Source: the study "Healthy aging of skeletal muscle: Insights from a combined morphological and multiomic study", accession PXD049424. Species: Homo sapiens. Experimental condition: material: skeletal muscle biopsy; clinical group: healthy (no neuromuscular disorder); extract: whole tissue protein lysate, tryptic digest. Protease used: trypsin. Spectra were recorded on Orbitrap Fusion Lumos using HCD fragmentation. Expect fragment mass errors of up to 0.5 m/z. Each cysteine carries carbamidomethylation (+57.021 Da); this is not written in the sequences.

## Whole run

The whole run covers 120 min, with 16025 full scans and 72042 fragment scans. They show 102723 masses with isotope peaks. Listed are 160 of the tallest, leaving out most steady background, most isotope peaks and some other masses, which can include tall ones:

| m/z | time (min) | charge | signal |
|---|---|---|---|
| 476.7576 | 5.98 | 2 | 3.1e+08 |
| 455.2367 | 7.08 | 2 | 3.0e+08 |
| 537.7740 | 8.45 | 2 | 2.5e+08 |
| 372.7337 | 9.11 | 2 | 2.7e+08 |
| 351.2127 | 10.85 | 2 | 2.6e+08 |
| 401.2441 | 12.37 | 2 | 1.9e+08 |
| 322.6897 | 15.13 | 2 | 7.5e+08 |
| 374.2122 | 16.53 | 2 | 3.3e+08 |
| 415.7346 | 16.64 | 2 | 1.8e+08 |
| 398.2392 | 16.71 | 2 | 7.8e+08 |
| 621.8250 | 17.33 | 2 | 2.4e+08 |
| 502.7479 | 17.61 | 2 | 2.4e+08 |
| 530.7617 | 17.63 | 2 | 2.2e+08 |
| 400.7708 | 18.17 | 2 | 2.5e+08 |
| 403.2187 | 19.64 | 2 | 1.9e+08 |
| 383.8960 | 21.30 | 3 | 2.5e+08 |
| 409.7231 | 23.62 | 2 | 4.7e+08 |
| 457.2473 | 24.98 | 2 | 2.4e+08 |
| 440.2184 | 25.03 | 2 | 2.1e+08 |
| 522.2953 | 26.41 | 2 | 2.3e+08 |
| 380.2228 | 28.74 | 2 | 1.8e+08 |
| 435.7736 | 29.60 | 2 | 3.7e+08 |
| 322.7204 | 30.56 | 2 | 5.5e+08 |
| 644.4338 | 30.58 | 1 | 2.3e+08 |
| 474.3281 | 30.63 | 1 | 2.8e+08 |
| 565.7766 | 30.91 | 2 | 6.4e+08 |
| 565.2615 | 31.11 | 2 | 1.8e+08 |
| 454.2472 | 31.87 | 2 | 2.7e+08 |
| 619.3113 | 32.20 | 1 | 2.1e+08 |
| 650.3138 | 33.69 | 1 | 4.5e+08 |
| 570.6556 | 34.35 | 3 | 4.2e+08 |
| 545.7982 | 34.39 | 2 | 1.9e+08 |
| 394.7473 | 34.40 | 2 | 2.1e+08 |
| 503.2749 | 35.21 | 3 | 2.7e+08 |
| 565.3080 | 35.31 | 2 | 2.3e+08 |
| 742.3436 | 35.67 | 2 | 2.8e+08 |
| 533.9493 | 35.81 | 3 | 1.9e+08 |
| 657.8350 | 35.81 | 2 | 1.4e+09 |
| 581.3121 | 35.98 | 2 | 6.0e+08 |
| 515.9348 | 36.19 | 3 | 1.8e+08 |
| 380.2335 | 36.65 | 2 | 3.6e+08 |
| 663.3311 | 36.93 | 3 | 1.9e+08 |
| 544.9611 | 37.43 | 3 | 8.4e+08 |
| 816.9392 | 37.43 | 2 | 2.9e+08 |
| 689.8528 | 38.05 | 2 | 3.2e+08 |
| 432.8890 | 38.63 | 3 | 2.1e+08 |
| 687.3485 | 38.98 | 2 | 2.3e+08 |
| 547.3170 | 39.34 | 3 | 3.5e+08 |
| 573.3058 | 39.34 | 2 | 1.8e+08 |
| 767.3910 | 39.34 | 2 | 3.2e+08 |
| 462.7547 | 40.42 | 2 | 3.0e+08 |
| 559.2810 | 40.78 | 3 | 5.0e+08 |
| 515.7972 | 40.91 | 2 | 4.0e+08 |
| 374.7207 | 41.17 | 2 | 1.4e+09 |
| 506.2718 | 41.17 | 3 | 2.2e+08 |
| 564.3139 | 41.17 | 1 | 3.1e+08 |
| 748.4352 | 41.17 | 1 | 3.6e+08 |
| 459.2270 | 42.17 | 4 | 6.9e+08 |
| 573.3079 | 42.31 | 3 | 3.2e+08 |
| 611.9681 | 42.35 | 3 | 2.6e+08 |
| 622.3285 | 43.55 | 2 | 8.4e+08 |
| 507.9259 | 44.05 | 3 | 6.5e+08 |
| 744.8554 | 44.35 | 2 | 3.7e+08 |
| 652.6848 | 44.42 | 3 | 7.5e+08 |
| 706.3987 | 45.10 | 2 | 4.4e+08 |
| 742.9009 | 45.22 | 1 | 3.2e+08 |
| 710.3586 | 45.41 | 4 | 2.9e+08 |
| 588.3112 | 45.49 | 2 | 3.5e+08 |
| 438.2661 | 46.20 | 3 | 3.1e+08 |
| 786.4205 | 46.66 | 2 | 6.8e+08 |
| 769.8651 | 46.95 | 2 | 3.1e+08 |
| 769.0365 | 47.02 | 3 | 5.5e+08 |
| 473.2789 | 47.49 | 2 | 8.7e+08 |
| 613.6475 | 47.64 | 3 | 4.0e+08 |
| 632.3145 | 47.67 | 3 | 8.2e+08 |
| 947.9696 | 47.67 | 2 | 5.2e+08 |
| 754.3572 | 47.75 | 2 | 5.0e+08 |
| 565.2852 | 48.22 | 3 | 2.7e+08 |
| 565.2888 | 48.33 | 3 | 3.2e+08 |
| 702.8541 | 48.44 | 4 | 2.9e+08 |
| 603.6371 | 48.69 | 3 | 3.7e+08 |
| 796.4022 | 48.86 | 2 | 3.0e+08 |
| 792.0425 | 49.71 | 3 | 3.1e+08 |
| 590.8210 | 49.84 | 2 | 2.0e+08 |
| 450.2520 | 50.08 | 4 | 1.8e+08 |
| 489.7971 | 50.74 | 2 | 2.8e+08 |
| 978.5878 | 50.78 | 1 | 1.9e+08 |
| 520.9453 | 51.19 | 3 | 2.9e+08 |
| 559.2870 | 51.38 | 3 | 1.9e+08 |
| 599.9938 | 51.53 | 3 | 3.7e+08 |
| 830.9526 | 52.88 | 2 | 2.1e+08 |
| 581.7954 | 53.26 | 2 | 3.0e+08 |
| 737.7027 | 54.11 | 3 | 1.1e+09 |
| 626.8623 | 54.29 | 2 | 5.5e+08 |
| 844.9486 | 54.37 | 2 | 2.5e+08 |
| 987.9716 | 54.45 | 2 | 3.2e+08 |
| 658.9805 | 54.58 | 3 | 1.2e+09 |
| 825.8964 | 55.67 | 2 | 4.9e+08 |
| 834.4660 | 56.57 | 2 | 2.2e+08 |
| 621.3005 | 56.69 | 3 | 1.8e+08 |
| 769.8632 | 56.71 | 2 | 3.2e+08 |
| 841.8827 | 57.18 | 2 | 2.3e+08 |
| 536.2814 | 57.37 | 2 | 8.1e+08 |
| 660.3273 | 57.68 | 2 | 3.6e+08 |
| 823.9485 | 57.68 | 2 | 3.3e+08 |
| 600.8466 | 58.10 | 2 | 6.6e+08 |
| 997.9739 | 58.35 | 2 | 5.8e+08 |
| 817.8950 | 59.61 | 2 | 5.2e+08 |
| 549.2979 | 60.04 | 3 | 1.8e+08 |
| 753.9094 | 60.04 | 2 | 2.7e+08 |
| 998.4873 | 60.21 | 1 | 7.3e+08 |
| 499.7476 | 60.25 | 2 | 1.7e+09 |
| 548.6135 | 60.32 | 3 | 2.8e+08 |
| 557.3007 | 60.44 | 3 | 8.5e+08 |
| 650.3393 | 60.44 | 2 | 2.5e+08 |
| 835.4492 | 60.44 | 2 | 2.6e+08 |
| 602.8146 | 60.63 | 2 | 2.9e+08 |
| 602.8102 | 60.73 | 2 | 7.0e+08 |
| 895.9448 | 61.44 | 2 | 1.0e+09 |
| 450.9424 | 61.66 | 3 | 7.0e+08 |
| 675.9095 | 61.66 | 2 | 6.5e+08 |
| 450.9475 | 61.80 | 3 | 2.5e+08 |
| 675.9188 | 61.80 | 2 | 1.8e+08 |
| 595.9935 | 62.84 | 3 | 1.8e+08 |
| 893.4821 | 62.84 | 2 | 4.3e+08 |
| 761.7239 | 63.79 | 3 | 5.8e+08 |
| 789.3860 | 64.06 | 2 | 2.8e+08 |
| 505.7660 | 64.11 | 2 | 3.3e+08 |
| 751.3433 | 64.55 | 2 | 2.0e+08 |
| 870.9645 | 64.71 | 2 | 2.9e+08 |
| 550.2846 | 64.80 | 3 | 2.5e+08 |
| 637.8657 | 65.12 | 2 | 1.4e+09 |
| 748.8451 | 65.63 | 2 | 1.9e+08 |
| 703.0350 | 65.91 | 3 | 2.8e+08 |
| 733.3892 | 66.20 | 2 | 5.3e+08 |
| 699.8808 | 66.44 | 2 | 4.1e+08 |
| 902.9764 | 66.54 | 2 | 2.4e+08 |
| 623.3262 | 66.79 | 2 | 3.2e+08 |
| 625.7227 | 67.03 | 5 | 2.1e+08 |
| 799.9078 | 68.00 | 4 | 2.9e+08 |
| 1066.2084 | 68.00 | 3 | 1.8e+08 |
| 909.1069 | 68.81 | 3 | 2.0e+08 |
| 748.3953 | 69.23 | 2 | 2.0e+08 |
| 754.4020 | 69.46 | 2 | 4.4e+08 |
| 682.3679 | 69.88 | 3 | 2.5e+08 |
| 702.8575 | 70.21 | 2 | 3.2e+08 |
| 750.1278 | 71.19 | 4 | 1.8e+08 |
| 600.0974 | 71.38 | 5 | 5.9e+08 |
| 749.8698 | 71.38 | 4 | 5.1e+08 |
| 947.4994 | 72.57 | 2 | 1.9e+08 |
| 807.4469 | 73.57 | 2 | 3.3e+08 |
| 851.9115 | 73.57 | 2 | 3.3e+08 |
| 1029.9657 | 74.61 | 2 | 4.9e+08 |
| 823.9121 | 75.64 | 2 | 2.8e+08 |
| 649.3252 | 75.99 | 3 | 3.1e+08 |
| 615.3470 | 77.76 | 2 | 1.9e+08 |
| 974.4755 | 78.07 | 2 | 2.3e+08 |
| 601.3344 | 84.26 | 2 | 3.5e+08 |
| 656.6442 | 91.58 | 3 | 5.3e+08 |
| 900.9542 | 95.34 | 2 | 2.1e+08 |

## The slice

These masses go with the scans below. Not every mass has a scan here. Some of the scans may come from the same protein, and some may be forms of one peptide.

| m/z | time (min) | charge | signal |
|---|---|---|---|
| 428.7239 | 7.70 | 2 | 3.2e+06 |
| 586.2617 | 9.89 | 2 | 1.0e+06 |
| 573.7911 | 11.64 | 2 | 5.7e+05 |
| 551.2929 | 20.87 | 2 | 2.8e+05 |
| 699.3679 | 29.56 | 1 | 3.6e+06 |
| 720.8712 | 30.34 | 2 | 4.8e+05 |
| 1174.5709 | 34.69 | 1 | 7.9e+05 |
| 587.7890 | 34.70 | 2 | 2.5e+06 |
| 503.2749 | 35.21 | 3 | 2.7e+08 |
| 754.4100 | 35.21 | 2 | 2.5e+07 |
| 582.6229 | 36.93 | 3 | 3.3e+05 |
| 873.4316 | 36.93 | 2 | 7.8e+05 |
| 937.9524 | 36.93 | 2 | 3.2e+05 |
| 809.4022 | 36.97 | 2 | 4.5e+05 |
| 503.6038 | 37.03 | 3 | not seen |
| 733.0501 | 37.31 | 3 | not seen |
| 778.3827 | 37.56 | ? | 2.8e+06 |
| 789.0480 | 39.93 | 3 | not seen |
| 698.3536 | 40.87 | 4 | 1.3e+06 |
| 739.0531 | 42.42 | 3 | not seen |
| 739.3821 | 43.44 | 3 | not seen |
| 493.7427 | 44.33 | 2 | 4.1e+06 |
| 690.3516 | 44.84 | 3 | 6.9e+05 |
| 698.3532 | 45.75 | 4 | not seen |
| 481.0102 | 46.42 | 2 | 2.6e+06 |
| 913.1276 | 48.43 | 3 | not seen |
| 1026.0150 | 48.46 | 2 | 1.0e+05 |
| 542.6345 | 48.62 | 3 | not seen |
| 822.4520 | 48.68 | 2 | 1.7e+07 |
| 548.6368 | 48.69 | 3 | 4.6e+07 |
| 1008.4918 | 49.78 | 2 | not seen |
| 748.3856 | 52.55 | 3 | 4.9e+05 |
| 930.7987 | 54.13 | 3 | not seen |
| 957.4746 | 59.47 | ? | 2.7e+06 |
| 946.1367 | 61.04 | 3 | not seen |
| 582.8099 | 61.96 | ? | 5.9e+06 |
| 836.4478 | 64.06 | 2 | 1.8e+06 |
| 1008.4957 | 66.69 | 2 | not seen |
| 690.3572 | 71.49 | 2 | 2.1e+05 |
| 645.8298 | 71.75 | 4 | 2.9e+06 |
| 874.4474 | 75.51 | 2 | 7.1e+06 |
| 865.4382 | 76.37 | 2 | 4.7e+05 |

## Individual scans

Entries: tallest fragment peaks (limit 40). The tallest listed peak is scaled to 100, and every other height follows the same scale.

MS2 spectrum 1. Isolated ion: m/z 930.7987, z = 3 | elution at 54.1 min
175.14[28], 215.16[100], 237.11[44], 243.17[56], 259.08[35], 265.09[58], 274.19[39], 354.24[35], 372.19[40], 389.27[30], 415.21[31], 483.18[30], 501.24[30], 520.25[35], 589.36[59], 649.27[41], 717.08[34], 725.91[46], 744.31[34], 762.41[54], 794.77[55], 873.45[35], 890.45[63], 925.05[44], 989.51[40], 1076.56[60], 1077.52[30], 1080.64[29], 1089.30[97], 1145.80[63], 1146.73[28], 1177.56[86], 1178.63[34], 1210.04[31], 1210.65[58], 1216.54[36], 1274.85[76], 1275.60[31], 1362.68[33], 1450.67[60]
Call: ELEEISERLEEAGGATSVQIEMNKK
Posterior probability: 99%
Ion assignments:
215.16 a2
1089.30 y20^2
1177.56 y10
1274.85 y23^2
890.45 y7
1145.80 y21^2
1076.56 y9
589.36 y10^2
243.17 b2
762.41 y6
925.05 parent-18^3
649.27 y5
372.19 b3
989.51 y8
520.25 y4
1178.63 y10 13C
1362.68 y13
1210.04 y22^2
483.18 b4-18
389.27 y3
501.24 b4
1077.52 y9 13C

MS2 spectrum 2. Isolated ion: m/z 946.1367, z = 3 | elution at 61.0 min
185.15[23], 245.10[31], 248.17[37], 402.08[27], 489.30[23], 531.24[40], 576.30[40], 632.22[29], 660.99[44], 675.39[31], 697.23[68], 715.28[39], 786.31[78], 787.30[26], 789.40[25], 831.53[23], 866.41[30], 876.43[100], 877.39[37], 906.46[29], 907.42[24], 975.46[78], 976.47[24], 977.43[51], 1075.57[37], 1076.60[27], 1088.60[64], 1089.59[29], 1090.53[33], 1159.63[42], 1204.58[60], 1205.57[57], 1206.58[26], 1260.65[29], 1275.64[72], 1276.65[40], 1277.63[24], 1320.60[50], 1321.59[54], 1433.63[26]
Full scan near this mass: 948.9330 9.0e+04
Call: ALQEAHQQALDDLQAEEDK[+27.9949]VNTLTK
Posterior probability: 90%
Ion assignments:
1275.64 y11
1204.58 y10
977.43 b9
1320.60 b12
660.99 b12^2
576.30 y5
1276.65 y11 13C
1075.57 y9
248.17 y2
1090.53 b10
675.39 y6
906.46 b8
632.22 b6-18
1076.60 y9 13C
1433.63 b13
185.15 b2
489.30 b9^2
831.53 y7

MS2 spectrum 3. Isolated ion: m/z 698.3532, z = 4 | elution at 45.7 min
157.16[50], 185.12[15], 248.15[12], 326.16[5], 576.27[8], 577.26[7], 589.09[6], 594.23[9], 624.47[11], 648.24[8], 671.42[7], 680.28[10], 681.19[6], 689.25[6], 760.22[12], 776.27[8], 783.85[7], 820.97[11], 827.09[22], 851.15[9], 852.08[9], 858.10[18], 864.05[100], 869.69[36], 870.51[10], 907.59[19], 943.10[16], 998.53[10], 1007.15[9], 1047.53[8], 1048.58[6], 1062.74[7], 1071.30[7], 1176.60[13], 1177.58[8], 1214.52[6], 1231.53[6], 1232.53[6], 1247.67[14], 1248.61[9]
Relative to scan 2, this peptide measures about 46.00 Da lighter. Shared peaks include that scan's b2, y2 and y5.
Call: ALQEAHQQALD[-18.0106]DLQAEEDKVNTLTK
Posterior probability: 55%
Other candidates: ALQEAHQQALDD[-18.0106]LQAEEDKVNTLTK [30%]
Same sequence; the site is what is uncertain.
Ion assignments (best match):
157.16 a2
869.69 y23^3
827.09 y22^3
907.59 y16^2
943.10 y17^2
185.12 b2
1247.67 y11
1176.60 y10
248.15 y2
760.22 y20^3 or b7-18
624.47 y11^2
1248.61 y11 13C
1007.15 y18^2
851.15 y15^2
594.23 b11^2
1047.53 y9
576.27 y5
1177.58 y10 13C
1071.30 y19^2
783.85 y21^3
1048.58 y9 13C
589.09 y10^2
326.16 b6^2

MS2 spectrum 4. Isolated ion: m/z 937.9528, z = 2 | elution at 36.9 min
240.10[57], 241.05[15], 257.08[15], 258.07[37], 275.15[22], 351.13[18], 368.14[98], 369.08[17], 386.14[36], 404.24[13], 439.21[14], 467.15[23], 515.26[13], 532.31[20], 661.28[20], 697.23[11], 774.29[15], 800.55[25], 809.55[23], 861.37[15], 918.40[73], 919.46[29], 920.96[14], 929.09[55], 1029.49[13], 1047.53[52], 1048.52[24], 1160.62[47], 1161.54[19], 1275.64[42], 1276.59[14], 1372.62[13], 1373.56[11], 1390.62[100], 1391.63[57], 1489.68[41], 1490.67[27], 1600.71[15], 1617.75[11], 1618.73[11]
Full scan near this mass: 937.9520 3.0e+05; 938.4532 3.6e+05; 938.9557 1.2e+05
Call: EQQVDDLEGSLEQEKK
Posterior probability: 99%
Ion assignments:
1390.62 y12
368.14 b3-18
918.40 y8
1391.63 y12 13C
240.10 b2-18
929.09 parent-18^2
1047.53 y9
1160.62 y10
1275.64 y11
1489.68 y13
258.07 b2
386.14 b3
919.46 y8 13C
1490.67 y13 13C
800.55 y14-18^2
1048.52 y9 13C
809.55 y14^2
467.15 b4-18
275.15 y2
661.28 y5
532.31 y4
1161.54 y10 13C
861.37 y7
1600.71 b14 or y14-17
257.08 y2-18
774.29 y6
1276.59 y11 13C
515.26 y4-17 or y9-18^2
1372.62 y12-18
1029.49 y9-18
404.24 y3
1617.75 y14
1618.73 y14 13C
697.23 b6-18

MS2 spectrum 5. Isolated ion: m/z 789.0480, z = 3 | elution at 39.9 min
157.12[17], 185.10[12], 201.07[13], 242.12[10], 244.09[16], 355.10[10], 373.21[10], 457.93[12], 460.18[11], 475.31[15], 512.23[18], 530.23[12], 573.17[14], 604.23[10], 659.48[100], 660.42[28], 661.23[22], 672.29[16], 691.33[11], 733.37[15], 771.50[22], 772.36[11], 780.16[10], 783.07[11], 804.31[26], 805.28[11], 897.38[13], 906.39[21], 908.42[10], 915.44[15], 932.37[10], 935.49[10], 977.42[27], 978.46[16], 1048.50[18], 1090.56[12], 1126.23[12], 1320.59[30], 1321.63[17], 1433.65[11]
Against scan 2, the neutral mass is about 471.27 Da lighter. Shared peaks include scan 2's b2, b8, b9, b10, b12 and b13. Moved by the same mass: scan 2's y9 to 604.23 (y5 here), y10 to 733.37 (y6 here), y11 to 804.31 (y7 here).
Call: ALQEAHQQALDDLQAEEDKVN
Posterior probability: 99%
Ion assignments:
1320.59 b12
977.42 b9
804.31 y7
906.39 b8
1321.63 b12 13C
157.12 a2
978.46 b9 13C
733.37 y6
475.31 y4
915.44 y8-17
1090.56 b10
185.10 b2
783.07 parent-18^3
1433.65 b13
805.28 y7 13C
932.37 y8
604.23 y5

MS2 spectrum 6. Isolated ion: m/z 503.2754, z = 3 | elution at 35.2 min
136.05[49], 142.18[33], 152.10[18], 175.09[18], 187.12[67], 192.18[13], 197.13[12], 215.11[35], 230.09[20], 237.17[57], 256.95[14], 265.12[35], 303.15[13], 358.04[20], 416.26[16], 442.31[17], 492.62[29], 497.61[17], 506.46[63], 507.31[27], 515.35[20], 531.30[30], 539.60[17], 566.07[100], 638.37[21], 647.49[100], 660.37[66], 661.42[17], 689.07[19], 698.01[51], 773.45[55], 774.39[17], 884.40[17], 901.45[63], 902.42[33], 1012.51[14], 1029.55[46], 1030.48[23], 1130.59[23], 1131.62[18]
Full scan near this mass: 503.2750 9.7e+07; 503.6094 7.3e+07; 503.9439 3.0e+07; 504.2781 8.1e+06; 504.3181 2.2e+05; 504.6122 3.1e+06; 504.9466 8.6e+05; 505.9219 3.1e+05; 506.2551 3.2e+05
Call: LTYTQQLEDLKR
Posterior probability: 99%
Ion assignments:
566.07 y9^2
647.49 y10^2
187.12 a2
660.37 y5
901.45 y7
773.45 y6
698.01 y11^2
136.05 Imm-Y
1029.55 y8
215.11 b2
902.42 y7 13C
531.30 y4
1130.59 y9
1030.48 y8 13C
638.37 y10-18^2
515.35 y8^2
689.07 y11-18^2
1131.62 y9 13C
152.10 y2^2
175.09 y1
661.42 y5 13C
442.31 y7-18^2
497.61 parent-18^3
774.39 y6 13C
416.26 y3
1012.51 y8-17
303.15 y2
197.13 b2-18

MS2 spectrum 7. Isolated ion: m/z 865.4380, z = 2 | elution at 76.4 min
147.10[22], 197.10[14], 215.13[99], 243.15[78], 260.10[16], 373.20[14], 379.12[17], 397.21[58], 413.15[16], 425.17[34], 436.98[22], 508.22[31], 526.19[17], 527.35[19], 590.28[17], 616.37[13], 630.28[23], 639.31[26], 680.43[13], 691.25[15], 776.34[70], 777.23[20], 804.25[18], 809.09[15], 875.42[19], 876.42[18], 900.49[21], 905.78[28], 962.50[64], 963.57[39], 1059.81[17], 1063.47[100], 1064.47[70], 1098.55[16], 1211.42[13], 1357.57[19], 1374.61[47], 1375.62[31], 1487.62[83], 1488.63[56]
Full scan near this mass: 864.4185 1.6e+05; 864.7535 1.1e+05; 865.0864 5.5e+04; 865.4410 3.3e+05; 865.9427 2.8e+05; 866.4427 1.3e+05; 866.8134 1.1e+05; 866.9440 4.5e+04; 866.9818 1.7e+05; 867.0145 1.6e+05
Call: LELD[-18.0106]DVTSNMEQIIK
Posterior probability: 50%
Other candidates: LELDD[-18.0106]VTSNMEQIIK [40%]
Same sequence; the site is what is uncertain.
Ion assignments (best match):
1063.47 y9
215.13 a2
1487.62 y13
243.15 b2
1064.47 y9 13C
962.50 y8
1488.63 y13 13C
1374.61 y12
963.57 y8 13C
425.17 a4
1375.62 y12 13C
639.31 a6 or y11^2
630.28 y5
147.10 y1
1357.57 b12
875.42 y7
260.10 y2
809.09 y14^2
373.20 y3
1211.42 b11-18

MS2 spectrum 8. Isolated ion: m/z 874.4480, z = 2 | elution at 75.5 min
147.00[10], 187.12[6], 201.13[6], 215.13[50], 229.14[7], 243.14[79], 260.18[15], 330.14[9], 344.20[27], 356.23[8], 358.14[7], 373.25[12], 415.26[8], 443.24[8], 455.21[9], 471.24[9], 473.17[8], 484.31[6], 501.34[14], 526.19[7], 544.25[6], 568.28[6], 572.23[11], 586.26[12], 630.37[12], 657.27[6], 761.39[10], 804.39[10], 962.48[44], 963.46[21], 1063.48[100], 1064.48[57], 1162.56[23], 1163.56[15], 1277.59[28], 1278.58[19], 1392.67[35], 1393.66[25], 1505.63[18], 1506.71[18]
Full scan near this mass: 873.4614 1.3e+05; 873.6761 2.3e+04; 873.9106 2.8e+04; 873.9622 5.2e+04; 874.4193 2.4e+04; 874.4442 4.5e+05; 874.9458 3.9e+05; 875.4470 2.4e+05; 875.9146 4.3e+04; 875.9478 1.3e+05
Call: LELDDVTSNMEQIIK
Posterior probability: 90%
Ion assignments:
1063.48 y9
243.14 b2
1064.48 y9 13C
215.13 a2
962.48 y8
1392.67 y12
1277.59 y11
1393.66 y12 13C
1162.56 y10
963.46 y8 13C
1278.58 y11 13C
1506.71 y13 13C
1505.63 y13
260.18 y2
1163.56 y10 13C
501.34 y4
630.37 y5
586.26 b5
373.25 y3
147.00 y1
761.39 y6
471.24 b4
443.24 a4
484.31 y4-17
657.27 a6
568.28 b5-18

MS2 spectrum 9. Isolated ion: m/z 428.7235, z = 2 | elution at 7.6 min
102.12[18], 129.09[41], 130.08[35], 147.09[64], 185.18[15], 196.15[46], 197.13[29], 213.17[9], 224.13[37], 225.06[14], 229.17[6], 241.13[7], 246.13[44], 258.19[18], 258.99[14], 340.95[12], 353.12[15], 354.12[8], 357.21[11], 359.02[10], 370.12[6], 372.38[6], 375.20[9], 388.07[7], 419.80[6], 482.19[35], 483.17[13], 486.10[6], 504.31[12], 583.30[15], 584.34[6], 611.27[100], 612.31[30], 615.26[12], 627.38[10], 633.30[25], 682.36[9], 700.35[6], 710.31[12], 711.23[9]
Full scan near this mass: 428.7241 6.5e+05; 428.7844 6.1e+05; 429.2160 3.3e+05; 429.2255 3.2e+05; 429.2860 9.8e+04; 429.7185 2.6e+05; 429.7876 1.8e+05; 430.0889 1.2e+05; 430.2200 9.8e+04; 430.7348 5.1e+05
Call: QLEEE[-18.0106]VK
Posterior probability: 35%
Other candidates: QLE[-18.0106]EEVK [30%]; QLEE[-18.0106]EVK [15%]
Same sequence; the site is what is uncertain.
Ion assignments (best match):
611.27 b5
147.09 y1
246.13 y2
129.09 y1-18
224.13 b2-18
482.19 b4-18
612.31 b5 13C
353.12 b3-18
615.26 y5
710.31 b6
357.21 y3
682.36 a6
486.10 y4
229.17 y2-17
419.80 parent-18^2

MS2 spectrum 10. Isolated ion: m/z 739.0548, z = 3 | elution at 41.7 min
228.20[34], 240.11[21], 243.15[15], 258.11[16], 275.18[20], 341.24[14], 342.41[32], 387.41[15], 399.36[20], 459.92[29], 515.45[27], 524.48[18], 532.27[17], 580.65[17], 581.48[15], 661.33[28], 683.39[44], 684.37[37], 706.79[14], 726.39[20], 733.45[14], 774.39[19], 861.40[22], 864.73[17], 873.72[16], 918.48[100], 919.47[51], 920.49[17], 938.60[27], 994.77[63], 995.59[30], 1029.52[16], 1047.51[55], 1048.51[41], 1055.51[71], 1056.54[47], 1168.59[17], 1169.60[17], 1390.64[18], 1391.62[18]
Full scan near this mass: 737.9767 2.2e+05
Relative to scan 4, the neutral mass is about 340.25 Da heavier. The peaks in common include scan 4's y2, y4, y5, y6, y7, y8, y9 and y12. Shifted by that mass: scan 4's b3 to 726.39 (b6 here).
Call: VKLEQQVDDLEGSLEQEKK
Posterior probability: 99%
Ion assignments:
918.48 y8
1055.51 b9
994.77 y17^2
1047.51 y9
919.47 y8 13C
1056.54 b9 13C
1048.51 y9 13C
228.20 b2
459.92 y8^2
661.33 y5
861.40 y7
275.18 y2
726.39 b6
774.39 y6
1390.64 y12
524.48 y9^2
1391.62 y12 13C
532.27 y4
1168.59 b10
580.65 y10^2
258.11 y2-17
1029.52 y9-18
873.72 y15^2
341.24 b3

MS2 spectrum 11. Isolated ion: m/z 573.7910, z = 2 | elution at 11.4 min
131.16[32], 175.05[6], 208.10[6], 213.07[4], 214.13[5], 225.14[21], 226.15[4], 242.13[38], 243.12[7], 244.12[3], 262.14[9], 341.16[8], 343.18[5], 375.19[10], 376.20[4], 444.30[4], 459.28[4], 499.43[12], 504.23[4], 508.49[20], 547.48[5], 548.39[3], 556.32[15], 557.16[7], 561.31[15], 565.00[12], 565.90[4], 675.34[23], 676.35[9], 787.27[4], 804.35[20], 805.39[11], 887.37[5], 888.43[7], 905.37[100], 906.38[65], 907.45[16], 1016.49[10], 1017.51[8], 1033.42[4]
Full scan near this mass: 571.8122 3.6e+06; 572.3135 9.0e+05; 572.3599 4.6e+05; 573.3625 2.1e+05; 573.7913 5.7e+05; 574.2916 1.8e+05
Call: LQTENGELSR
Posterior probability: 99%
Ion assignments:
905.37 y8
906.38 y8 13C
242.13 b2
675.34 y6
225.14 b2-17
804.35 y7
508.49 y9-18^2
561.31 y5
565.00 parent-18^2
805.39 y7 13C
375.19 y3
1016.49 y9-17
676.35 y6 13C
262.14 y2
1017.51 y9-17 13C
888.43 y8-17
175.05 y1
343.18 b3
214.13 a2
887.37 y8-18
1033.42 y9
504.23 y4
787.27 y7-17

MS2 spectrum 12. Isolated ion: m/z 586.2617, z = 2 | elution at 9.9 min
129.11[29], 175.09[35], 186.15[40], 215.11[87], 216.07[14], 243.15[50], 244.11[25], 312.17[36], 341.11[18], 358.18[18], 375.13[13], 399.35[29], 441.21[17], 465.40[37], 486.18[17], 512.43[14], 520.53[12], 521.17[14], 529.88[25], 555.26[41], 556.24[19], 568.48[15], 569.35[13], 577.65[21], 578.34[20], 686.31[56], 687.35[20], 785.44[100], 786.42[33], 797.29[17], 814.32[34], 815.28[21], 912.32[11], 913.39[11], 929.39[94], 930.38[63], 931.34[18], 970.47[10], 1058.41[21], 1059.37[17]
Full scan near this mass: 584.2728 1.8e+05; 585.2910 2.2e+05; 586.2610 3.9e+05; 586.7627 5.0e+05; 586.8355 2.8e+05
Call: LEDQMNEHR
Posterior probability: 99%
Ion assignments:
929.39 y7
215.11 a2
930.38 y7 13C
686.31 y5
243.15 b2
555.26 y4
465.40 y7^2
312.17 y2
175.09 y1
814.32 y6
529.88 y8^2
815.28 y6 13C
1058.41 y8
687.35 y5 13C
556.24 y4 13C
341.11 b3-17
358.18 b3
797.29 y6-17
1059.37 y8 13C
486.18 b4
441.21 y3
912.32 y7-17

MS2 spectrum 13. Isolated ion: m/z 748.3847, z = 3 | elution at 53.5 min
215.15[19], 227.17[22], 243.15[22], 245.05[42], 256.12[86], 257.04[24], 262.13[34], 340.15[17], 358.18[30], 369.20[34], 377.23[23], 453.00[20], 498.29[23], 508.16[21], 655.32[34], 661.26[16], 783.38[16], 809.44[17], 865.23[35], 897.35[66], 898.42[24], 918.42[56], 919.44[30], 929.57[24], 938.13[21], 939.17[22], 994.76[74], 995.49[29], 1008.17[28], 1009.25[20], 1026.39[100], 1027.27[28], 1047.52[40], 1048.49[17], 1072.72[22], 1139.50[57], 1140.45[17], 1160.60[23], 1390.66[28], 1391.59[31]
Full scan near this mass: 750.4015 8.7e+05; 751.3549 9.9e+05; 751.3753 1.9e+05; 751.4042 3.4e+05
Relative to scan 10, this peptide measures about 27.99 Da heavier. The peaks in common include that scan's y5, y8, y9, y12 and y17^2. Shifted by that mass: that scan's b2 to 256.12, b3 to 369.20.
Call: [+27.9949]-VKLEQQVDDLEGSLEQEKK
Posterior probability: 80%
Other candidates: VK[+27.9949]LEQQVDDLEGSLEQEKK [5%]
Same sequence; the site is what is uncertain.
Ion assignments (best match):
256.12 b2
994.76 y17^2
918.42 y8
1047.52 y9
369.20 b3
919.44 y8 13C
1390.66 y12
1160.60 y10
498.29 b4
938.13 y16^2
809.44 y14^2
1048.49 y9 13C
661.26 y5
783.38 b14-17^2 or b14-18^2

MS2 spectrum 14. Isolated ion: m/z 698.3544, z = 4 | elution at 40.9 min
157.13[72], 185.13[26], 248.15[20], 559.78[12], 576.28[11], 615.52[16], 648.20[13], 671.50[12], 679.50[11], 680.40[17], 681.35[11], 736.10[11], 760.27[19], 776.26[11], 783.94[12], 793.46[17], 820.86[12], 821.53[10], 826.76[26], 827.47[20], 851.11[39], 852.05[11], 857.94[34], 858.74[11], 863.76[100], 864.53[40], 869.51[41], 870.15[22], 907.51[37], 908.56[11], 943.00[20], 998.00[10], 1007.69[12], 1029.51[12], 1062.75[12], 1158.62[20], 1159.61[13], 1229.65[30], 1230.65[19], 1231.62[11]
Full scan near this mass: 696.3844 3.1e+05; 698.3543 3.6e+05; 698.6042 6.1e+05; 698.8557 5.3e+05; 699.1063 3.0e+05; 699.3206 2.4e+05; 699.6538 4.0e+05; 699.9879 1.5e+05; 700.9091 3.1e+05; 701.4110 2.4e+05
Relative to scan 2, the neutral mass is about 46.00 Da lighter. Shared peaks include that scan's b2, y2 and y5. Shifted by that mass: that scan's y9 to 1029.51, y10 to 1158.62, y11 to 1229.65.
Call: ALQEAHQQALDDLQAEED[-18.0106]KVNTLTK
Posterior probability: 50%
Other candidates: ALQEAHQQALDDLQAEE[-18.0106]DKVNTLTK [20%]; ALQEAHQQALDDLQAE[-18.0106]EDKVNTLTK [10%]; ALQEAHQQALDDLQAEEDKVNT[-18.0106]LTK [5%]
Same sequence; the site is what is uncertain.
Ion assignments (best match):
157.13 a2
869.51 y23^3
851.11 y15^2
907.51 y16^2
1229.65 y11
185.13 b2
826.76 y22^3
248.15 y2
1158.62 y10
943.00 y17^2
1230.65 y11 13C
760.27 y20^3 or b7-18
793.46 y14^2
615.52 y11^2
1159.61 y10 13C
783.94 y21^3
1029.51 y9
679.50 y12^2
576.28 y5
736.10 y13^2
998.00 y18-18^2

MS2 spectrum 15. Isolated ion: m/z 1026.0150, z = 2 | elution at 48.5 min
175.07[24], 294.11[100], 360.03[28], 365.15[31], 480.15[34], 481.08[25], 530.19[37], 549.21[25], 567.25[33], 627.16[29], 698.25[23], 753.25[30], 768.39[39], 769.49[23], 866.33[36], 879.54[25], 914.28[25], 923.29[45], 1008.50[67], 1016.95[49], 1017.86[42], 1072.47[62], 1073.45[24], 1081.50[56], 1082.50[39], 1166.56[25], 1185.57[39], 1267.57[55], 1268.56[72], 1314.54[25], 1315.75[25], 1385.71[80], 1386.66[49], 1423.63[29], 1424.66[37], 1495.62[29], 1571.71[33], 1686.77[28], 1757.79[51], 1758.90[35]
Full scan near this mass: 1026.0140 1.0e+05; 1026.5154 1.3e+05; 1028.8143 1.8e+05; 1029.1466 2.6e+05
Call: K[+27.9949]HADSVAELGEQIDNLQR
Posterior probability: 45%
Other candidates: [+27.9949]-KHADSVAELGEQIDNLQR [40%]
Same sequence; the site is what is uncertain.
Ion assignments (best match):
294.11 b2
1385.71 y12
1072.47 y9
1757.79 y16
1016.95 parent-18^2
1386.66 y12 13C
1185.57 y10
530.19 y4
866.33 b8
1758.90 y16 13C
480.15 b4
567.25 b5
1571.71 y14
365.15 b3
1686.77 y15
549.21 b5-18
879.54 y16^2
1314.54 y11
1073.45 y9 13C
175.07 y1

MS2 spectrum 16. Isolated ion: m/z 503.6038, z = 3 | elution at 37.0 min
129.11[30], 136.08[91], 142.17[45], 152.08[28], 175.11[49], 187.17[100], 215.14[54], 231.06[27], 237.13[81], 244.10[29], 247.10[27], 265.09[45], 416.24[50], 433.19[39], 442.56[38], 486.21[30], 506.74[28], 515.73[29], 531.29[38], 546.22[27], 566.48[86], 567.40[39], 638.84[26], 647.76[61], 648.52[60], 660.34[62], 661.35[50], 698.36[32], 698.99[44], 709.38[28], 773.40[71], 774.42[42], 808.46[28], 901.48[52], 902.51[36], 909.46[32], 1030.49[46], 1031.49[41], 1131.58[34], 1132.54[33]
Call: LTYTQQ[+0.9840]LEDLKR
Posterior probability: 50%
Other candidates: LTYTQ[+0.9840]QLEDLKR [45%]
Same sequence; the site is what is uncertain.
Ion assignments (best match):
187.17 a2
136.08 Imm-Y
566.48 y9^2
773.40 y6
660.34 y5
647.76 y10^2
215.14 b2
416.24 y3
175.11 y1
1030.49 y8
774.42 y6 13C
531.29 y4
1131.58 y9
698.36 y11^2
515.73 y8^2
506.74 y8-18^2
152.08 y2^2
638.84 y10-18^2

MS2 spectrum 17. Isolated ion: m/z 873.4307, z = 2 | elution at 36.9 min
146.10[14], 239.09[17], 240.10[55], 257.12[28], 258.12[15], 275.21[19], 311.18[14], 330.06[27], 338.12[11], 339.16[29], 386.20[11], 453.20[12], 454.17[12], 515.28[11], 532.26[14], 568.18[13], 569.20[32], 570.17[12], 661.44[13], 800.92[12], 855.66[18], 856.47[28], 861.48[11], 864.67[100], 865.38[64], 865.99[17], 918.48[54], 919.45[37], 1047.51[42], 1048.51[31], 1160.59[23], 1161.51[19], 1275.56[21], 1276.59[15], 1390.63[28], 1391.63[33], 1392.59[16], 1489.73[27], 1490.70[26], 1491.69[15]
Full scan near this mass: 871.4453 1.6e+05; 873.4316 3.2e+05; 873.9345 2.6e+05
Against scan 4, this peptide measures about 129.04 Da lighter. The two peak together, so the shorter may have broken off the longer in the ion source. The peaks in common include scan 4's y5, y7, y8, y9, y10, y11, y12 and y13. Shifted by that mass: scan 4's b3 to 257.12 (b2 here).
Call: QQVDDLEGSLEQEKK
Posterior probability: 99%
Ion assignments:
864.67 parent-18^2
865.38 parent-17^2
240.10 b2-17
918.48 y8
1047.51 y9
919.45 y8 13C
569.20 b5-17
1048.51 y9 13C
339.16 b3-17
1390.63 y12
257.12 b2
1489.73 y13
1490.70 y13 13C
1160.59 y10
1275.56 y11
1161.51 y10 13C
275.21 y2
239.09 b2-18
1276.59 y11 13C
532.26 y4
568.18 b5-18
661.44 y5
454.17 b4-17
570.17 b5-17 13C
453.20 b4-18
515.28 y4-17 or y9-18^2
861.48 y7
338.12 b3-18
386.20 y3-18

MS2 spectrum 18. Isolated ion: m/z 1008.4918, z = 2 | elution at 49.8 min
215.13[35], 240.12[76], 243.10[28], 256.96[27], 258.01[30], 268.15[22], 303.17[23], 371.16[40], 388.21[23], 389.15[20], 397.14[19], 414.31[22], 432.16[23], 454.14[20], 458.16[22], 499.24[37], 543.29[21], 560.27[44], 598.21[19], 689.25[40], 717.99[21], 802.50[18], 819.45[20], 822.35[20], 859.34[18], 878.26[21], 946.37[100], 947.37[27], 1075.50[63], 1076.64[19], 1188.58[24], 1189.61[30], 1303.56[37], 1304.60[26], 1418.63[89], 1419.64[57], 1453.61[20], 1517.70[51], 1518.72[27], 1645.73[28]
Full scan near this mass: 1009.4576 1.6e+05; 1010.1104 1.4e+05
Call: LEQQVDDLEGSLEQEK[+27.9949]K
Posterior probability: 90%
Ion assignments:
946.37 y8
1418.63 y12
1075.50 y9
1419.64 y12 13C
1517.70 y13
560.27 y4
689.25 y5
371.16 b3
1303.56 y11
499.24 b4
215.13 a2
243.10 b2
1645.73 y14
1518.72 y13 13C
947.37 y8 13C
1304.60 y11 13C
1188.58 y10
303.17 y2
432.16 y3
543.29 y4-17
598.21 b5
1076.64 y9 13C
802.50 y6

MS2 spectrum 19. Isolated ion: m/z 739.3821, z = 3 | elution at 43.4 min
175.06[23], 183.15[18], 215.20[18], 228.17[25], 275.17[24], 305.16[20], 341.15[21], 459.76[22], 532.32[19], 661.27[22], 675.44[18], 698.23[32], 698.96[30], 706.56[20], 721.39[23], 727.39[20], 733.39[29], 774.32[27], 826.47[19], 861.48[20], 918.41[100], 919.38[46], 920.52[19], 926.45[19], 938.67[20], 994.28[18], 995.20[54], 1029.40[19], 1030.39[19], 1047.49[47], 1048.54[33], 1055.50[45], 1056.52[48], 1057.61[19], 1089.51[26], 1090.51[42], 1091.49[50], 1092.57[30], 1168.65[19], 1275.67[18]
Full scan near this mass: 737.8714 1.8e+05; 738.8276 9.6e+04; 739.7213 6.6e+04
Against scan 10, the neutral mass is about 0.98 Da heavier. Recurring here: that scan's y4, y5, y6, y7, y8, y8^2, y9 and y17^2.
Call: VKLEQQ[+0.9840]VDDLEGSLEQEKK
Posterior probability: 55%
Other candidates: VKLEQ[+0.9840]QVDDLEGSLEQEKK [40%]
Same sequence; the site is what is uncertain.
Ion assignments (best match):
918.41 y8
995.20 y17^2
1056.52 b9
1047.49 y9
919.38 y8 13C
1048.54 y9 13C
733.39 parent-18^3
774.32 y6
228.17 b2
275.17 y2
661.27 y5
459.76 y8^2
341.15 b3
706.56 y18^3
861.48 y7
938.67 y16^2
727.39 b6
532.32 y4
1057.61 b9 13C
826.47 b7
1275.67 y11

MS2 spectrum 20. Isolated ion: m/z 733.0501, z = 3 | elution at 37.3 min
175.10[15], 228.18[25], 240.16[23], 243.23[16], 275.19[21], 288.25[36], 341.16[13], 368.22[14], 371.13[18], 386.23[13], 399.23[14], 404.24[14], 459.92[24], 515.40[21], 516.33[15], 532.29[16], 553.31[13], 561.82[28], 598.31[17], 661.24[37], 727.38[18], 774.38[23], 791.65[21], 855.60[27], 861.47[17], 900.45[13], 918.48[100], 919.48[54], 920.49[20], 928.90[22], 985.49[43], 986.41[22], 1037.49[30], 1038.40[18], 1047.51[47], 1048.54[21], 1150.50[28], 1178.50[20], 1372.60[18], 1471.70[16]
Call: VKLEQQVD[-18.0106]DLEGSLEQEKK
Posterior probability: 45%
Other candidates: VKLEQQVDD[-18.0106]LEGSLEQEKK [45%]
Same sequence; the site is what is uncertain.
Ion assignments (best match):
918.48 y8
919.48 y8 13C
1047.51 y9
985.49 y17^2
661.24 y5
1037.49 b9
1150.50 b10
855.60 y15-18^2
228.18 b2
459.92 y8^2
774.38 y6
928.90 y16^2
1048.54 y9 13C
275.19 y2
1372.60 y12
1038.40 b9 13C
861.47 y7
598.31 b5
1471.70 y13
532.29 y4
404.24 y3
341.16 b3
386.23 y3-18
900.45 y8-18

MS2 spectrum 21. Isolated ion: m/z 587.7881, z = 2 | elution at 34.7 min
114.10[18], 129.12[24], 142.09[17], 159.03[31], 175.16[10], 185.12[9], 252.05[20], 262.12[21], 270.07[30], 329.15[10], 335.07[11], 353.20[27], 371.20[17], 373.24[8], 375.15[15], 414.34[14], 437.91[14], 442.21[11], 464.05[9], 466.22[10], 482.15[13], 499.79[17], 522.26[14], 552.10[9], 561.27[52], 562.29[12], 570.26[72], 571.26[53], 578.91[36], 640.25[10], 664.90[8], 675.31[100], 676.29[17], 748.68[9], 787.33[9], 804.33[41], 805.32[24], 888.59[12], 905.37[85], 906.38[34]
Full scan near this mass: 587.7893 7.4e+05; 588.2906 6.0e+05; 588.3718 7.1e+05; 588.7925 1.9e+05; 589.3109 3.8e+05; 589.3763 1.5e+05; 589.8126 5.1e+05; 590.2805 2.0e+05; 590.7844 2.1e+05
Against scan 11, the neutral mass is about 27.99 Da heavier. The peaks in common include that scan's y1, y2, y3, y5, y6, y7 and y8. Shifted by that mass: that scan's b2 to 270.07, b3 to 371.20.
Call: [+27.9949]-LQTENGELSR
Posterior probability: 90%
Ion assignments:
675.31 y6
905.37 y8
561.27 y5
804.33 y7
578.91 parent-18^2
906.38 y8 13C
270.07 b2
353.20 b3-18
805.32 y7 13C
262.12 y2
252.05 b2-18
114.10 a1
371.20 b3
676.29 y6 13C
142.09 b1
375.15 y3
482.15 b4-18
562.29 y5 13C
175.16 y1
787.33 y7-17

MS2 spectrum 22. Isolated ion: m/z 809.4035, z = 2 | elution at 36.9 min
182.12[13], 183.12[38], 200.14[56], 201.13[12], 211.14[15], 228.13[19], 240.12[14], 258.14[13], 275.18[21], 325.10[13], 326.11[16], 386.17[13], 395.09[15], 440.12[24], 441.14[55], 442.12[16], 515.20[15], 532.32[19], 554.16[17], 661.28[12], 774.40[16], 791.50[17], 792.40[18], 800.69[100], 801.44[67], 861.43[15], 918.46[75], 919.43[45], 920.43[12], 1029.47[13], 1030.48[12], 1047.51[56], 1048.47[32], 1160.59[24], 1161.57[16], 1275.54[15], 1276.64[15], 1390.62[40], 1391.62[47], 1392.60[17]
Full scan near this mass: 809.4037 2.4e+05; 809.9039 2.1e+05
Against scan 17, the neutral mass is about 128.05 Da lighter. Recurring here: scan 17's y4, y5, y7, y8, y9, y10, y11 and y12.
Call: QVDDLEGSLEQEKK
Posterior probability: 99%
Ion assignments:
800.69 parent-18^2
918.46 y8
1047.51 y9
200.14 a2
441.14 b4-17
919.43 y8 13C
1390.62 y12
1048.47 y9 13C
440.12 b4-18
1160.59 y10
275.18 y2
228.13 b2
532.32 y4
554.16 b5-17
442.12 b4-17 13C
1161.57 y10 13C
326.11 b3-17
774.40 y6
861.43 y7
1275.54 y11
515.20 y4-17 or y9-18^2
1276.64 y11 13C
211.14 b2-17
1029.47 y9-18
258.14 y2-17
325.10 b3-18
386.17 y3-18
661.28 y5

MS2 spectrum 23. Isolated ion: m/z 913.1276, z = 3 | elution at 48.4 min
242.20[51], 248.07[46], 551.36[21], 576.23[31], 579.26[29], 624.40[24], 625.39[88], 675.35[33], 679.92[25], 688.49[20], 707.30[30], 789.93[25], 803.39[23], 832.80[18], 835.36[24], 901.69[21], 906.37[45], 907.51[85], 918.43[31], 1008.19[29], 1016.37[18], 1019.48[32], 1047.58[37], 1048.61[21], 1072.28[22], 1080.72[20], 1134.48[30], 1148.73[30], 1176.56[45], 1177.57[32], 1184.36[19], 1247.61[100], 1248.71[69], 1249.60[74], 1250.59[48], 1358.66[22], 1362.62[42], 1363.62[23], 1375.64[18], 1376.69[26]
Compared with scan 2, the neutral mass is about 99.03 Da lighter. Shared peaks include scan 2's y2, y5 and y6. Moved by the same mass: that scan's y11 to 1176.56 (y10 here).
Call: LQEAHQQALDDLQAEEDKVNTLTK
Posterior probability: 99%
Ion assignments:
1247.61 y11
625.39 b11^2
1249.60 b11
242.20 b2
1250.59 b11 13C
248.07 y2
906.37 b8
1176.56 y10
1362.62 b12
1047.58 y9
675.35 y6
1019.48 b9
1177.57 y10 13C
918.43 y8
576.23 y5
707.30 b6
1148.73 y20^2
1134.48 b10
579.26 b5
789.93 y21^3
835.36 b7
624.40 y11^2
803.39 y7
1363.62 b12 13C
1358.66 y12-17
901.69 b16-18^2 or b16-17^2
1048.61 y9 13C
688.49 y12^2
1184.36 y21^2
1016.37 y18^2
1375.64 y12
832.80 y22^3

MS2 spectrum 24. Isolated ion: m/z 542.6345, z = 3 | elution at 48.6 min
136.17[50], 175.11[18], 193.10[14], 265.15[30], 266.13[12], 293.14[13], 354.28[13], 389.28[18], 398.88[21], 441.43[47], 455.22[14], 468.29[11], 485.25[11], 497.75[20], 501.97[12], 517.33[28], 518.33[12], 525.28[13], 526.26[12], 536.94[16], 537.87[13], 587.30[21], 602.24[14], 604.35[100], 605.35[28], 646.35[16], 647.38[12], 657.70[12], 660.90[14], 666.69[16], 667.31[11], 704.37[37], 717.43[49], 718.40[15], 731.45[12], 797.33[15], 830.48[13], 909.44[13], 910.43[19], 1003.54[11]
Call: QLD[-18.0106]EKEALISQLTR
Posterior probability: 50%
Other candidates: QLDE[-18.0106]KEALISQLTR [20%]; QLDEKE[-18.0106]ALISQLTR [15%]
Same sequence; the site is what is uncertain.
Ion assignments (best match):
604.35 y5
717.43 y6
605.35 y5 13C
517.33 y4
587.30 y5-17
398.88 b7^2
389.28 y3
175.11 y1
536.94 parent-18^3
718.40 y6 13C
455.22 b8^2
830.48 y7
909.44 b8
518.33 y4 13C
468.29 b4

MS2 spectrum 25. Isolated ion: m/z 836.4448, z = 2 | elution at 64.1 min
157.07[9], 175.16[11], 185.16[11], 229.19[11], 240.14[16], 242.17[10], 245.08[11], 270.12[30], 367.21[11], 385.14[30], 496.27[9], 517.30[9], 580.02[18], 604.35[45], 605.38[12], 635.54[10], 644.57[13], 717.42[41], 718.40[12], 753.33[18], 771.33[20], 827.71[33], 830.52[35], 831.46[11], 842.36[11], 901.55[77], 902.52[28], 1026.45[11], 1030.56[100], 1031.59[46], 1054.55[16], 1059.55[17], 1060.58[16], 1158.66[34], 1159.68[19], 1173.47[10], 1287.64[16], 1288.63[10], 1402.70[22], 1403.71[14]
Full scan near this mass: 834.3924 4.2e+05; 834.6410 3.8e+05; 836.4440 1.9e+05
Call: [+27.9949]-QLDEKEALISQLTR
Posterior probability: 85%
Ion assignments:
1030.56 y9
901.55 y8
1031.59 y9 13C
604.35 y5
717.42 y6
830.52 y7
1158.66 y10
827.71 parent-18^2
385.14 b3
270.12 b2
902.52 y8 13C
1402.70 y12
771.33 b6
1159.68 y10 13C
580.02 y10^2
753.33 b6-18
1287.64 y11
1403.71 y12 13C
644.57 y11^2
718.40 y6 13C
605.38 y5 13C
831.46 y7 13C
175.16 y1
842.36 b7
367.21 b3-18
1288.63 y11 13C
242.17 a2
635.54 y11-18^2
517.30 y4
157.07 b1
496.27 b4-18

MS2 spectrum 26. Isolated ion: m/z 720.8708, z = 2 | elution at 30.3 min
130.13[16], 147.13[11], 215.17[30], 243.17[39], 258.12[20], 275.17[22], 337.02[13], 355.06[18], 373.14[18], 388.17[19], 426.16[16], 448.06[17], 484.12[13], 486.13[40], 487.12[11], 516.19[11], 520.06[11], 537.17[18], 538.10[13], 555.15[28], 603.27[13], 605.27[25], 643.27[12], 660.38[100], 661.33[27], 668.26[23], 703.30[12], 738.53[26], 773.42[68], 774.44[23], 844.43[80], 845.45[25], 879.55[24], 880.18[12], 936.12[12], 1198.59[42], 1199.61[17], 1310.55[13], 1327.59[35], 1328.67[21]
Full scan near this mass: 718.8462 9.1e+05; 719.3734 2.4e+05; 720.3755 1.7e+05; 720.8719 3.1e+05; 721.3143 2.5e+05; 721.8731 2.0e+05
Call: IED[-18.0106]EQALGSQLQK
Posterior probability: 60%
Other candidates: IEDE[-18.0106]QALGSQLQK [25%]
Same sequence; the site is what is uncertain.
Ion assignments (best match):
660.38 y6
844.43 y8
773.42 y7
1198.59 y11
243.17 b2
1327.59 y12
215.17 a2
661.33 y6 13C
845.45 y8 13C
774.44 y7 13C
668.26 b6
275.17 y2
1328.67 y12 13C
258.12 y2-17
388.17 y3
1199.61 y11 13C
130.13 y1-17
1310.55 y12-17
603.27 y5
643.27 y6-17
147.13 y1
516.19 y4

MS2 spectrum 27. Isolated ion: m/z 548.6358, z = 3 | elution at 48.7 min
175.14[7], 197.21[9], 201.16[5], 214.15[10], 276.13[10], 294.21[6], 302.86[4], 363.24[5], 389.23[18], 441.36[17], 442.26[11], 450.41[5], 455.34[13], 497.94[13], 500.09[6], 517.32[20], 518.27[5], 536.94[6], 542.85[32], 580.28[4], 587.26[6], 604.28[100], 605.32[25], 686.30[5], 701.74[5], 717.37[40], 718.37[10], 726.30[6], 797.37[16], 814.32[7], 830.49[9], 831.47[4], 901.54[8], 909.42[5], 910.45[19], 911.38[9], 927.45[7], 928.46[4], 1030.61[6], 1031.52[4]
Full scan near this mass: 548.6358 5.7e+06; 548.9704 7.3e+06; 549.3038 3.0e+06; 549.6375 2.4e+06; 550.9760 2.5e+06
Against scan 25, this peptide measures about 27.99 Da lighter. Recurring here: scan 25's y1, y4, y5, y6, y7, y8, y9 and y10^2. Moved by the same mass: scan 25's b7 to 814.32.
Call: QLDEKEALISQLTR
Posterior probability: 99%
Ion assignments:
604.28 y5
717.37 y6
542.85 parent-18^3
605.32 y5 13C
517.32 y4
910.45 b8-17
389.23 y3
797.37 b7-17
455.34 b8-18^2
214.15 a2
276.13 y2
718.37 y6 13C
830.49 y7
911.38 b8-17 13C
901.54 y8
927.45 b8
814.32 b7
175.14 y1
587.26 y5-17
1030.61 y9
701.74 y12^2
518.27 y4 13C
909.42 b8-18
580.28 y10^2
928.46 b8 13C
831.47 y7 13C
1031.52 y9 13C
302.86 y5^2

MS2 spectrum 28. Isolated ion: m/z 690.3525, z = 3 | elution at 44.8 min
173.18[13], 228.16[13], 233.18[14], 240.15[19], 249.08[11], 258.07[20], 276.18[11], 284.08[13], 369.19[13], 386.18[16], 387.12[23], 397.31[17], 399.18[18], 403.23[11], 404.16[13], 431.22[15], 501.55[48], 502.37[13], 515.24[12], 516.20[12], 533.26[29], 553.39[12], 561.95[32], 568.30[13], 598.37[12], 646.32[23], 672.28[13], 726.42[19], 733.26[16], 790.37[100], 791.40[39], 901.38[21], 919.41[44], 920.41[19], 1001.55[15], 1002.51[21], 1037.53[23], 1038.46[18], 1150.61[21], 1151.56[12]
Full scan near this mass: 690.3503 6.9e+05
Call: VKLEQQVD[-18.0106]DLEGSLEQEK
Posterior probability: 45%
Other candidates: VKLEQQVDD[-18.0106]LEGSLEQEK [45%]
Same sequence; the site is what is uncertain.
Ion assignments (best match):
790.37 y7
919.41 y8
791.40 y7 13C
533.26 y4
1037.53 b9
646.32 y5
901.38 y8-18
1150.61 b10
920.41 y8 13C
726.42 b6
1038.46 b9 13C
733.26 y6
386.18 y3-18
672.28 y12^2
404.16 y3
228.16 b2
598.37 b5
515.24 y4-18
1151.56 b10 13C
276.18 y2

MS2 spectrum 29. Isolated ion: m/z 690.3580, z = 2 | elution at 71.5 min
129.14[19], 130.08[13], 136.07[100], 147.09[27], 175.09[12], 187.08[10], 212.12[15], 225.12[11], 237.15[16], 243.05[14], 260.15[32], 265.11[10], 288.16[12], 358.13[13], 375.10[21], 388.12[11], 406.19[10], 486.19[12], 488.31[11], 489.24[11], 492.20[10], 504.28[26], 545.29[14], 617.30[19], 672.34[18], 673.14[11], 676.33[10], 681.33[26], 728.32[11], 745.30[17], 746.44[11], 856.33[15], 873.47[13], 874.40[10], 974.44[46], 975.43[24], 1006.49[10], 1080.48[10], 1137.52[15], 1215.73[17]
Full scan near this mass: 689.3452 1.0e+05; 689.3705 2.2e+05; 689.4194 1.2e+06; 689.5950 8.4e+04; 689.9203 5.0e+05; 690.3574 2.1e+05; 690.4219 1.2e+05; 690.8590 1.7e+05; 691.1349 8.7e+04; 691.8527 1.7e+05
Call: [+27.9949]-LTYTQQLEDLK
Posterior probability: 80%
Other candidates: LT[+27.9949]YTQQLEDLK [5%]
Same sequence; the site is what is uncertain.
Ion assignments (best match):
136.07 Imm-Y
974.44 y8
260.15 y2
147.09 y1
504.28 y4
681.33 parent-18^2
975.43 y8 13C
375.10 y3
129.14 y1-18
617.30 y5
745.30 y6 or b6-18
1137.52 y9
243.05 b2
873.47 y7
358.13 y3-17
486.19 y4-18
728.32 y6-17
388.12 b3-18
225.12 b2-18
406.19 b3

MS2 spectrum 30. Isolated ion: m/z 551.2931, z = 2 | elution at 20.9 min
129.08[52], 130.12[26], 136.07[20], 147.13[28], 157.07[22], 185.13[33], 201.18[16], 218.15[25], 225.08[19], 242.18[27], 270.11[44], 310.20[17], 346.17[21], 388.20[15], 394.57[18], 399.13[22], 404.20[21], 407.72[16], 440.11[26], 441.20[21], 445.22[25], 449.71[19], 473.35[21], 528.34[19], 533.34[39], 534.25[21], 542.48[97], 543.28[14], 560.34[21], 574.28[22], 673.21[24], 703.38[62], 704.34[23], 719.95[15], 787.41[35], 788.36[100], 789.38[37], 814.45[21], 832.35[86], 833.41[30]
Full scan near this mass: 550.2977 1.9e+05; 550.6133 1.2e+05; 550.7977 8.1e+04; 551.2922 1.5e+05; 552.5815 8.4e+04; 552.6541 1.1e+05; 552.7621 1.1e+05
Call: [+27.9949]-QLEEEVKAK
Posterior probability: 90%
Ion assignments:
542.48 parent-18^2
832.35 y7
703.38 y6
129.08 a1
270.11 b2
833.41 y7 13C
147.13 y1
242.18 a2
218.15 y2
445.22 y4
704.34 y6 13C
399.13 b3
157.07 b1
574.28 y5
473.35 y8^2
346.17 y3
528.34 b4
201.18 y2-17

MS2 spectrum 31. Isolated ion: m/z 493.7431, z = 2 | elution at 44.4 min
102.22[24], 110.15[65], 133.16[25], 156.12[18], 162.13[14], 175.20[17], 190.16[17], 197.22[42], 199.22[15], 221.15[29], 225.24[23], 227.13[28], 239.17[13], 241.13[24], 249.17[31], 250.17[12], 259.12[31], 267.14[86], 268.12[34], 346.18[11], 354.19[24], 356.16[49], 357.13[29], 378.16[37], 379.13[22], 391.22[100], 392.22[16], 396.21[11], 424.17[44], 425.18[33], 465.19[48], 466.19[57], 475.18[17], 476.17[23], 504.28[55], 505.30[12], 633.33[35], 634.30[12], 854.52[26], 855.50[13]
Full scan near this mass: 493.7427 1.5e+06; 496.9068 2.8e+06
Call: ELE[-18.0106]EISER
Posterior probability: 30%
Other candidates: ELE[-18.0106]ELSER [30%]; E[-18.0106]LEEISER [30%]
Ion assignments (best match):
391.22 y3
504.28 y4
465.19 b4-18
633.33 y5
102.22 a1
354.19 b3
225.24 b2-18
175.20 y1
392.22 y3 13C
634.30 y5 13C
505.30 y4 13C

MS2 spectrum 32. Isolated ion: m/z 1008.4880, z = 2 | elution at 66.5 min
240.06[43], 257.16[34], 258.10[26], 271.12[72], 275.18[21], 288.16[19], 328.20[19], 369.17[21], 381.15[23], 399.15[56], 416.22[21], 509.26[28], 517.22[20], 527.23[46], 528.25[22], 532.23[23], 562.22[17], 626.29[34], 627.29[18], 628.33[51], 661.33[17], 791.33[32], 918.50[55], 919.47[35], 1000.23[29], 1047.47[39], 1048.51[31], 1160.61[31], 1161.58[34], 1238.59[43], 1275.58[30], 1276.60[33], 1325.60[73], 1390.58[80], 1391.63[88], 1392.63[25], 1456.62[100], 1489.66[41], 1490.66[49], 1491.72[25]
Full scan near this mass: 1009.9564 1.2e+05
Relative to scan 4, the neutral mass is about 141.07 Da heavier. Shared peaks include that scan's y4, y5, y8, y9, y10, y11, y12 and y13. Shifted by that mass: scan 4's b2 to 399.15 (b3 here), b3 to 527.23 (b4 here).
Call: [+27.9949]-LEQQVDDLEGSLEQEKK
Posterior probability: 85%
Ion assignments:
1390.58 y12
271.12 b2
399.15 b3
918.50 y8
527.23 b4
1489.66 y13
1047.47 y9
919.47 y8 13C
626.29 b5
257.16 y2-18
1048.51 y9 13C
1160.61 y10
1275.58 y11
1000.23 parent-17^2
509.26 b4-18
532.23 y4
381.15 b3-18
528.25 b4 13C
275.18 y2
627.29 b5 13C
661.33 y5

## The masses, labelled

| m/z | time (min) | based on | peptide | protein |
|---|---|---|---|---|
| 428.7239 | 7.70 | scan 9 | QLEEE[-18.0106]VK (site uncertain) | MYH7 (or a close relative) |
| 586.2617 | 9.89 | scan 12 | LEDQMNEHR | MYH7 |
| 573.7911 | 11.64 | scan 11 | LQTENGELSR | MYH7 |
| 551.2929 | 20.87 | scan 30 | [+27.9949]-QLEEEVKAK | MYH7 |
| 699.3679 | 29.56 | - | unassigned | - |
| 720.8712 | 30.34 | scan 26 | IED[-18.0106]EQALGSQLQK (site uncertain) | MYH7 |
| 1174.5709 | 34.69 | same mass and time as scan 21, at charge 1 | [+27.9949]-LQTENGELSR | MYH7 |
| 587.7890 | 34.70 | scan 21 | [+27.9949]-LQTENGELSR | MYH7 |
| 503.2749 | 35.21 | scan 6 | LTYTQQLEDLKR | MYH7 |
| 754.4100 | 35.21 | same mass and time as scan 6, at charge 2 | LTYTQQLEDLKR | MYH7 |
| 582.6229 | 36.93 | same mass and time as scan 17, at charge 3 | QQVDDLEGSLEQEKK | MYH7 (or a close relative) |
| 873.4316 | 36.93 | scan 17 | QQVDDLEGSLEQEKK | MYH7 (or a close relative) |
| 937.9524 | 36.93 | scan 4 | EQQVDDLEGSLEQEKK | MYH7 (or a close relative) |
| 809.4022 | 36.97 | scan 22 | QVDDLEGSLEQEKK | MYH7 (or a close relative) |
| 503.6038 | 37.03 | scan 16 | LTYTQQ[+0.9840]LEDLKR (site uncertain) | MYH7 |
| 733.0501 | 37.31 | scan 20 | VKLEQQVD[-18.0106]DLEGSLEQEKK (site uncertain) | MYH7 (or a close relative) |
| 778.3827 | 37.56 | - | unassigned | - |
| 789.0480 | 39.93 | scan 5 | ALQEAHQQALDDLQAEEDKVN | MYH7 (or a close relative) |
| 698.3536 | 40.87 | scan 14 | ALQEAHQQALDDLQAEED[-18.0106]KVNTLTK (site uncertain) | MYH7 |
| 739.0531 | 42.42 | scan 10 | VKLEQQVDDLEGSLEQEKK | MYH7 (or a close relative) |
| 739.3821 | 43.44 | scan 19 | VKLEQQ[+0.9840]VDDLEGSLEQEKK (site uncertain) | MYH7 (or a close relative) |
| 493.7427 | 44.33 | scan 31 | ELE[-18.0106]EISER (site uncertain) | MYH7 (or a close relative) |
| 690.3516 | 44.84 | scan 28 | VKLEQQVD[-18.0106]DLEGSLEQEK (site uncertain) | MYH7 (or a close relative) |
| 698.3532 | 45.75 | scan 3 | ALQEAHQQALD[-18.0106]DLQAEEDKVNTLTK (site uncertain) | MYH7 |
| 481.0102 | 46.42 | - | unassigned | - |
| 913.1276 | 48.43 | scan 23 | LQEAHQQALDDLQAEEDKVNTLTK | MYH7 |
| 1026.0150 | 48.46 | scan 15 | K[+27.9949]HADSVAELGEQIDNLQR (site uncertain) | MYH7 (or a close relative) |
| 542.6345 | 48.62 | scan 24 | QLD[-18.0106]EKEALISQLTR (site uncertain) | MYH7 |
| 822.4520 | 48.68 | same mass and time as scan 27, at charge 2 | QLDEKEALISQLTR | MYH7 |
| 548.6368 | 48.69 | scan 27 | QLDEKEALISQLTR | MYH7 |
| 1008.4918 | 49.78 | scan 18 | LEQQVDDLEGSLEQEK[+27.9949]K | MYH7 (or a close relative) |
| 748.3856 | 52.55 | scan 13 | [+27.9949]-VKLEQQVDDLEGSLEQEKK (site uncertain) | MYH7 (or a close relative) |
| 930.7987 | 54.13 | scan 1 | ELEEISERLEEAGGATSVQIEMNKK | MYH7 (or a close relative) |
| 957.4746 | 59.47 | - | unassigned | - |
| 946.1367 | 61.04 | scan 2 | ALQEAHQQALDDLQAEEDK[+27.9949]VNTLTK | MYH7 |
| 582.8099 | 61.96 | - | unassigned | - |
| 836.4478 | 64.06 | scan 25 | [+27.9949]-QLDEKEALISQLTR | MYH7 |
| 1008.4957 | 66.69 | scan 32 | [+27.9949]-LEQQVDDLEGSLEQEKK | MYH7 (or a close relative) |
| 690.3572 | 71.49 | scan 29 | [+27.9949]-LTYTQQLEDLK (site uncertain) | MYH7 |
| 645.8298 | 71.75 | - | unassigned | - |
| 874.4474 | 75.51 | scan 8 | LELDDVTSNMEQIIK | MYH7 (or a close relative) |
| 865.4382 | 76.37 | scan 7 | LELD[-18.0106]DVTSNMEQIIK (site uncertain) | MYH7 (or a close relative) |

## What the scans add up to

- Scans 1, 2, 3, 4, 5, 6, 7, 8, 9, 10, 11, 12, 13, 14, 15, 16, 17, 18, 19, 20, 21, 22, 23, 24, 25, 26, 27, 28, 29, 30, 31 and 32: 21 peptides of Myosin-7 (MYH7, P12883). These scans cover residues 998-1022, 1025-1043, 1094-1106, 1142-1166, 1195-1212, 1226-1240, 1252-1260, 1280-1303 and 1306-1326 of its 1935 residues. 12 of the peptides could also come from a close relative.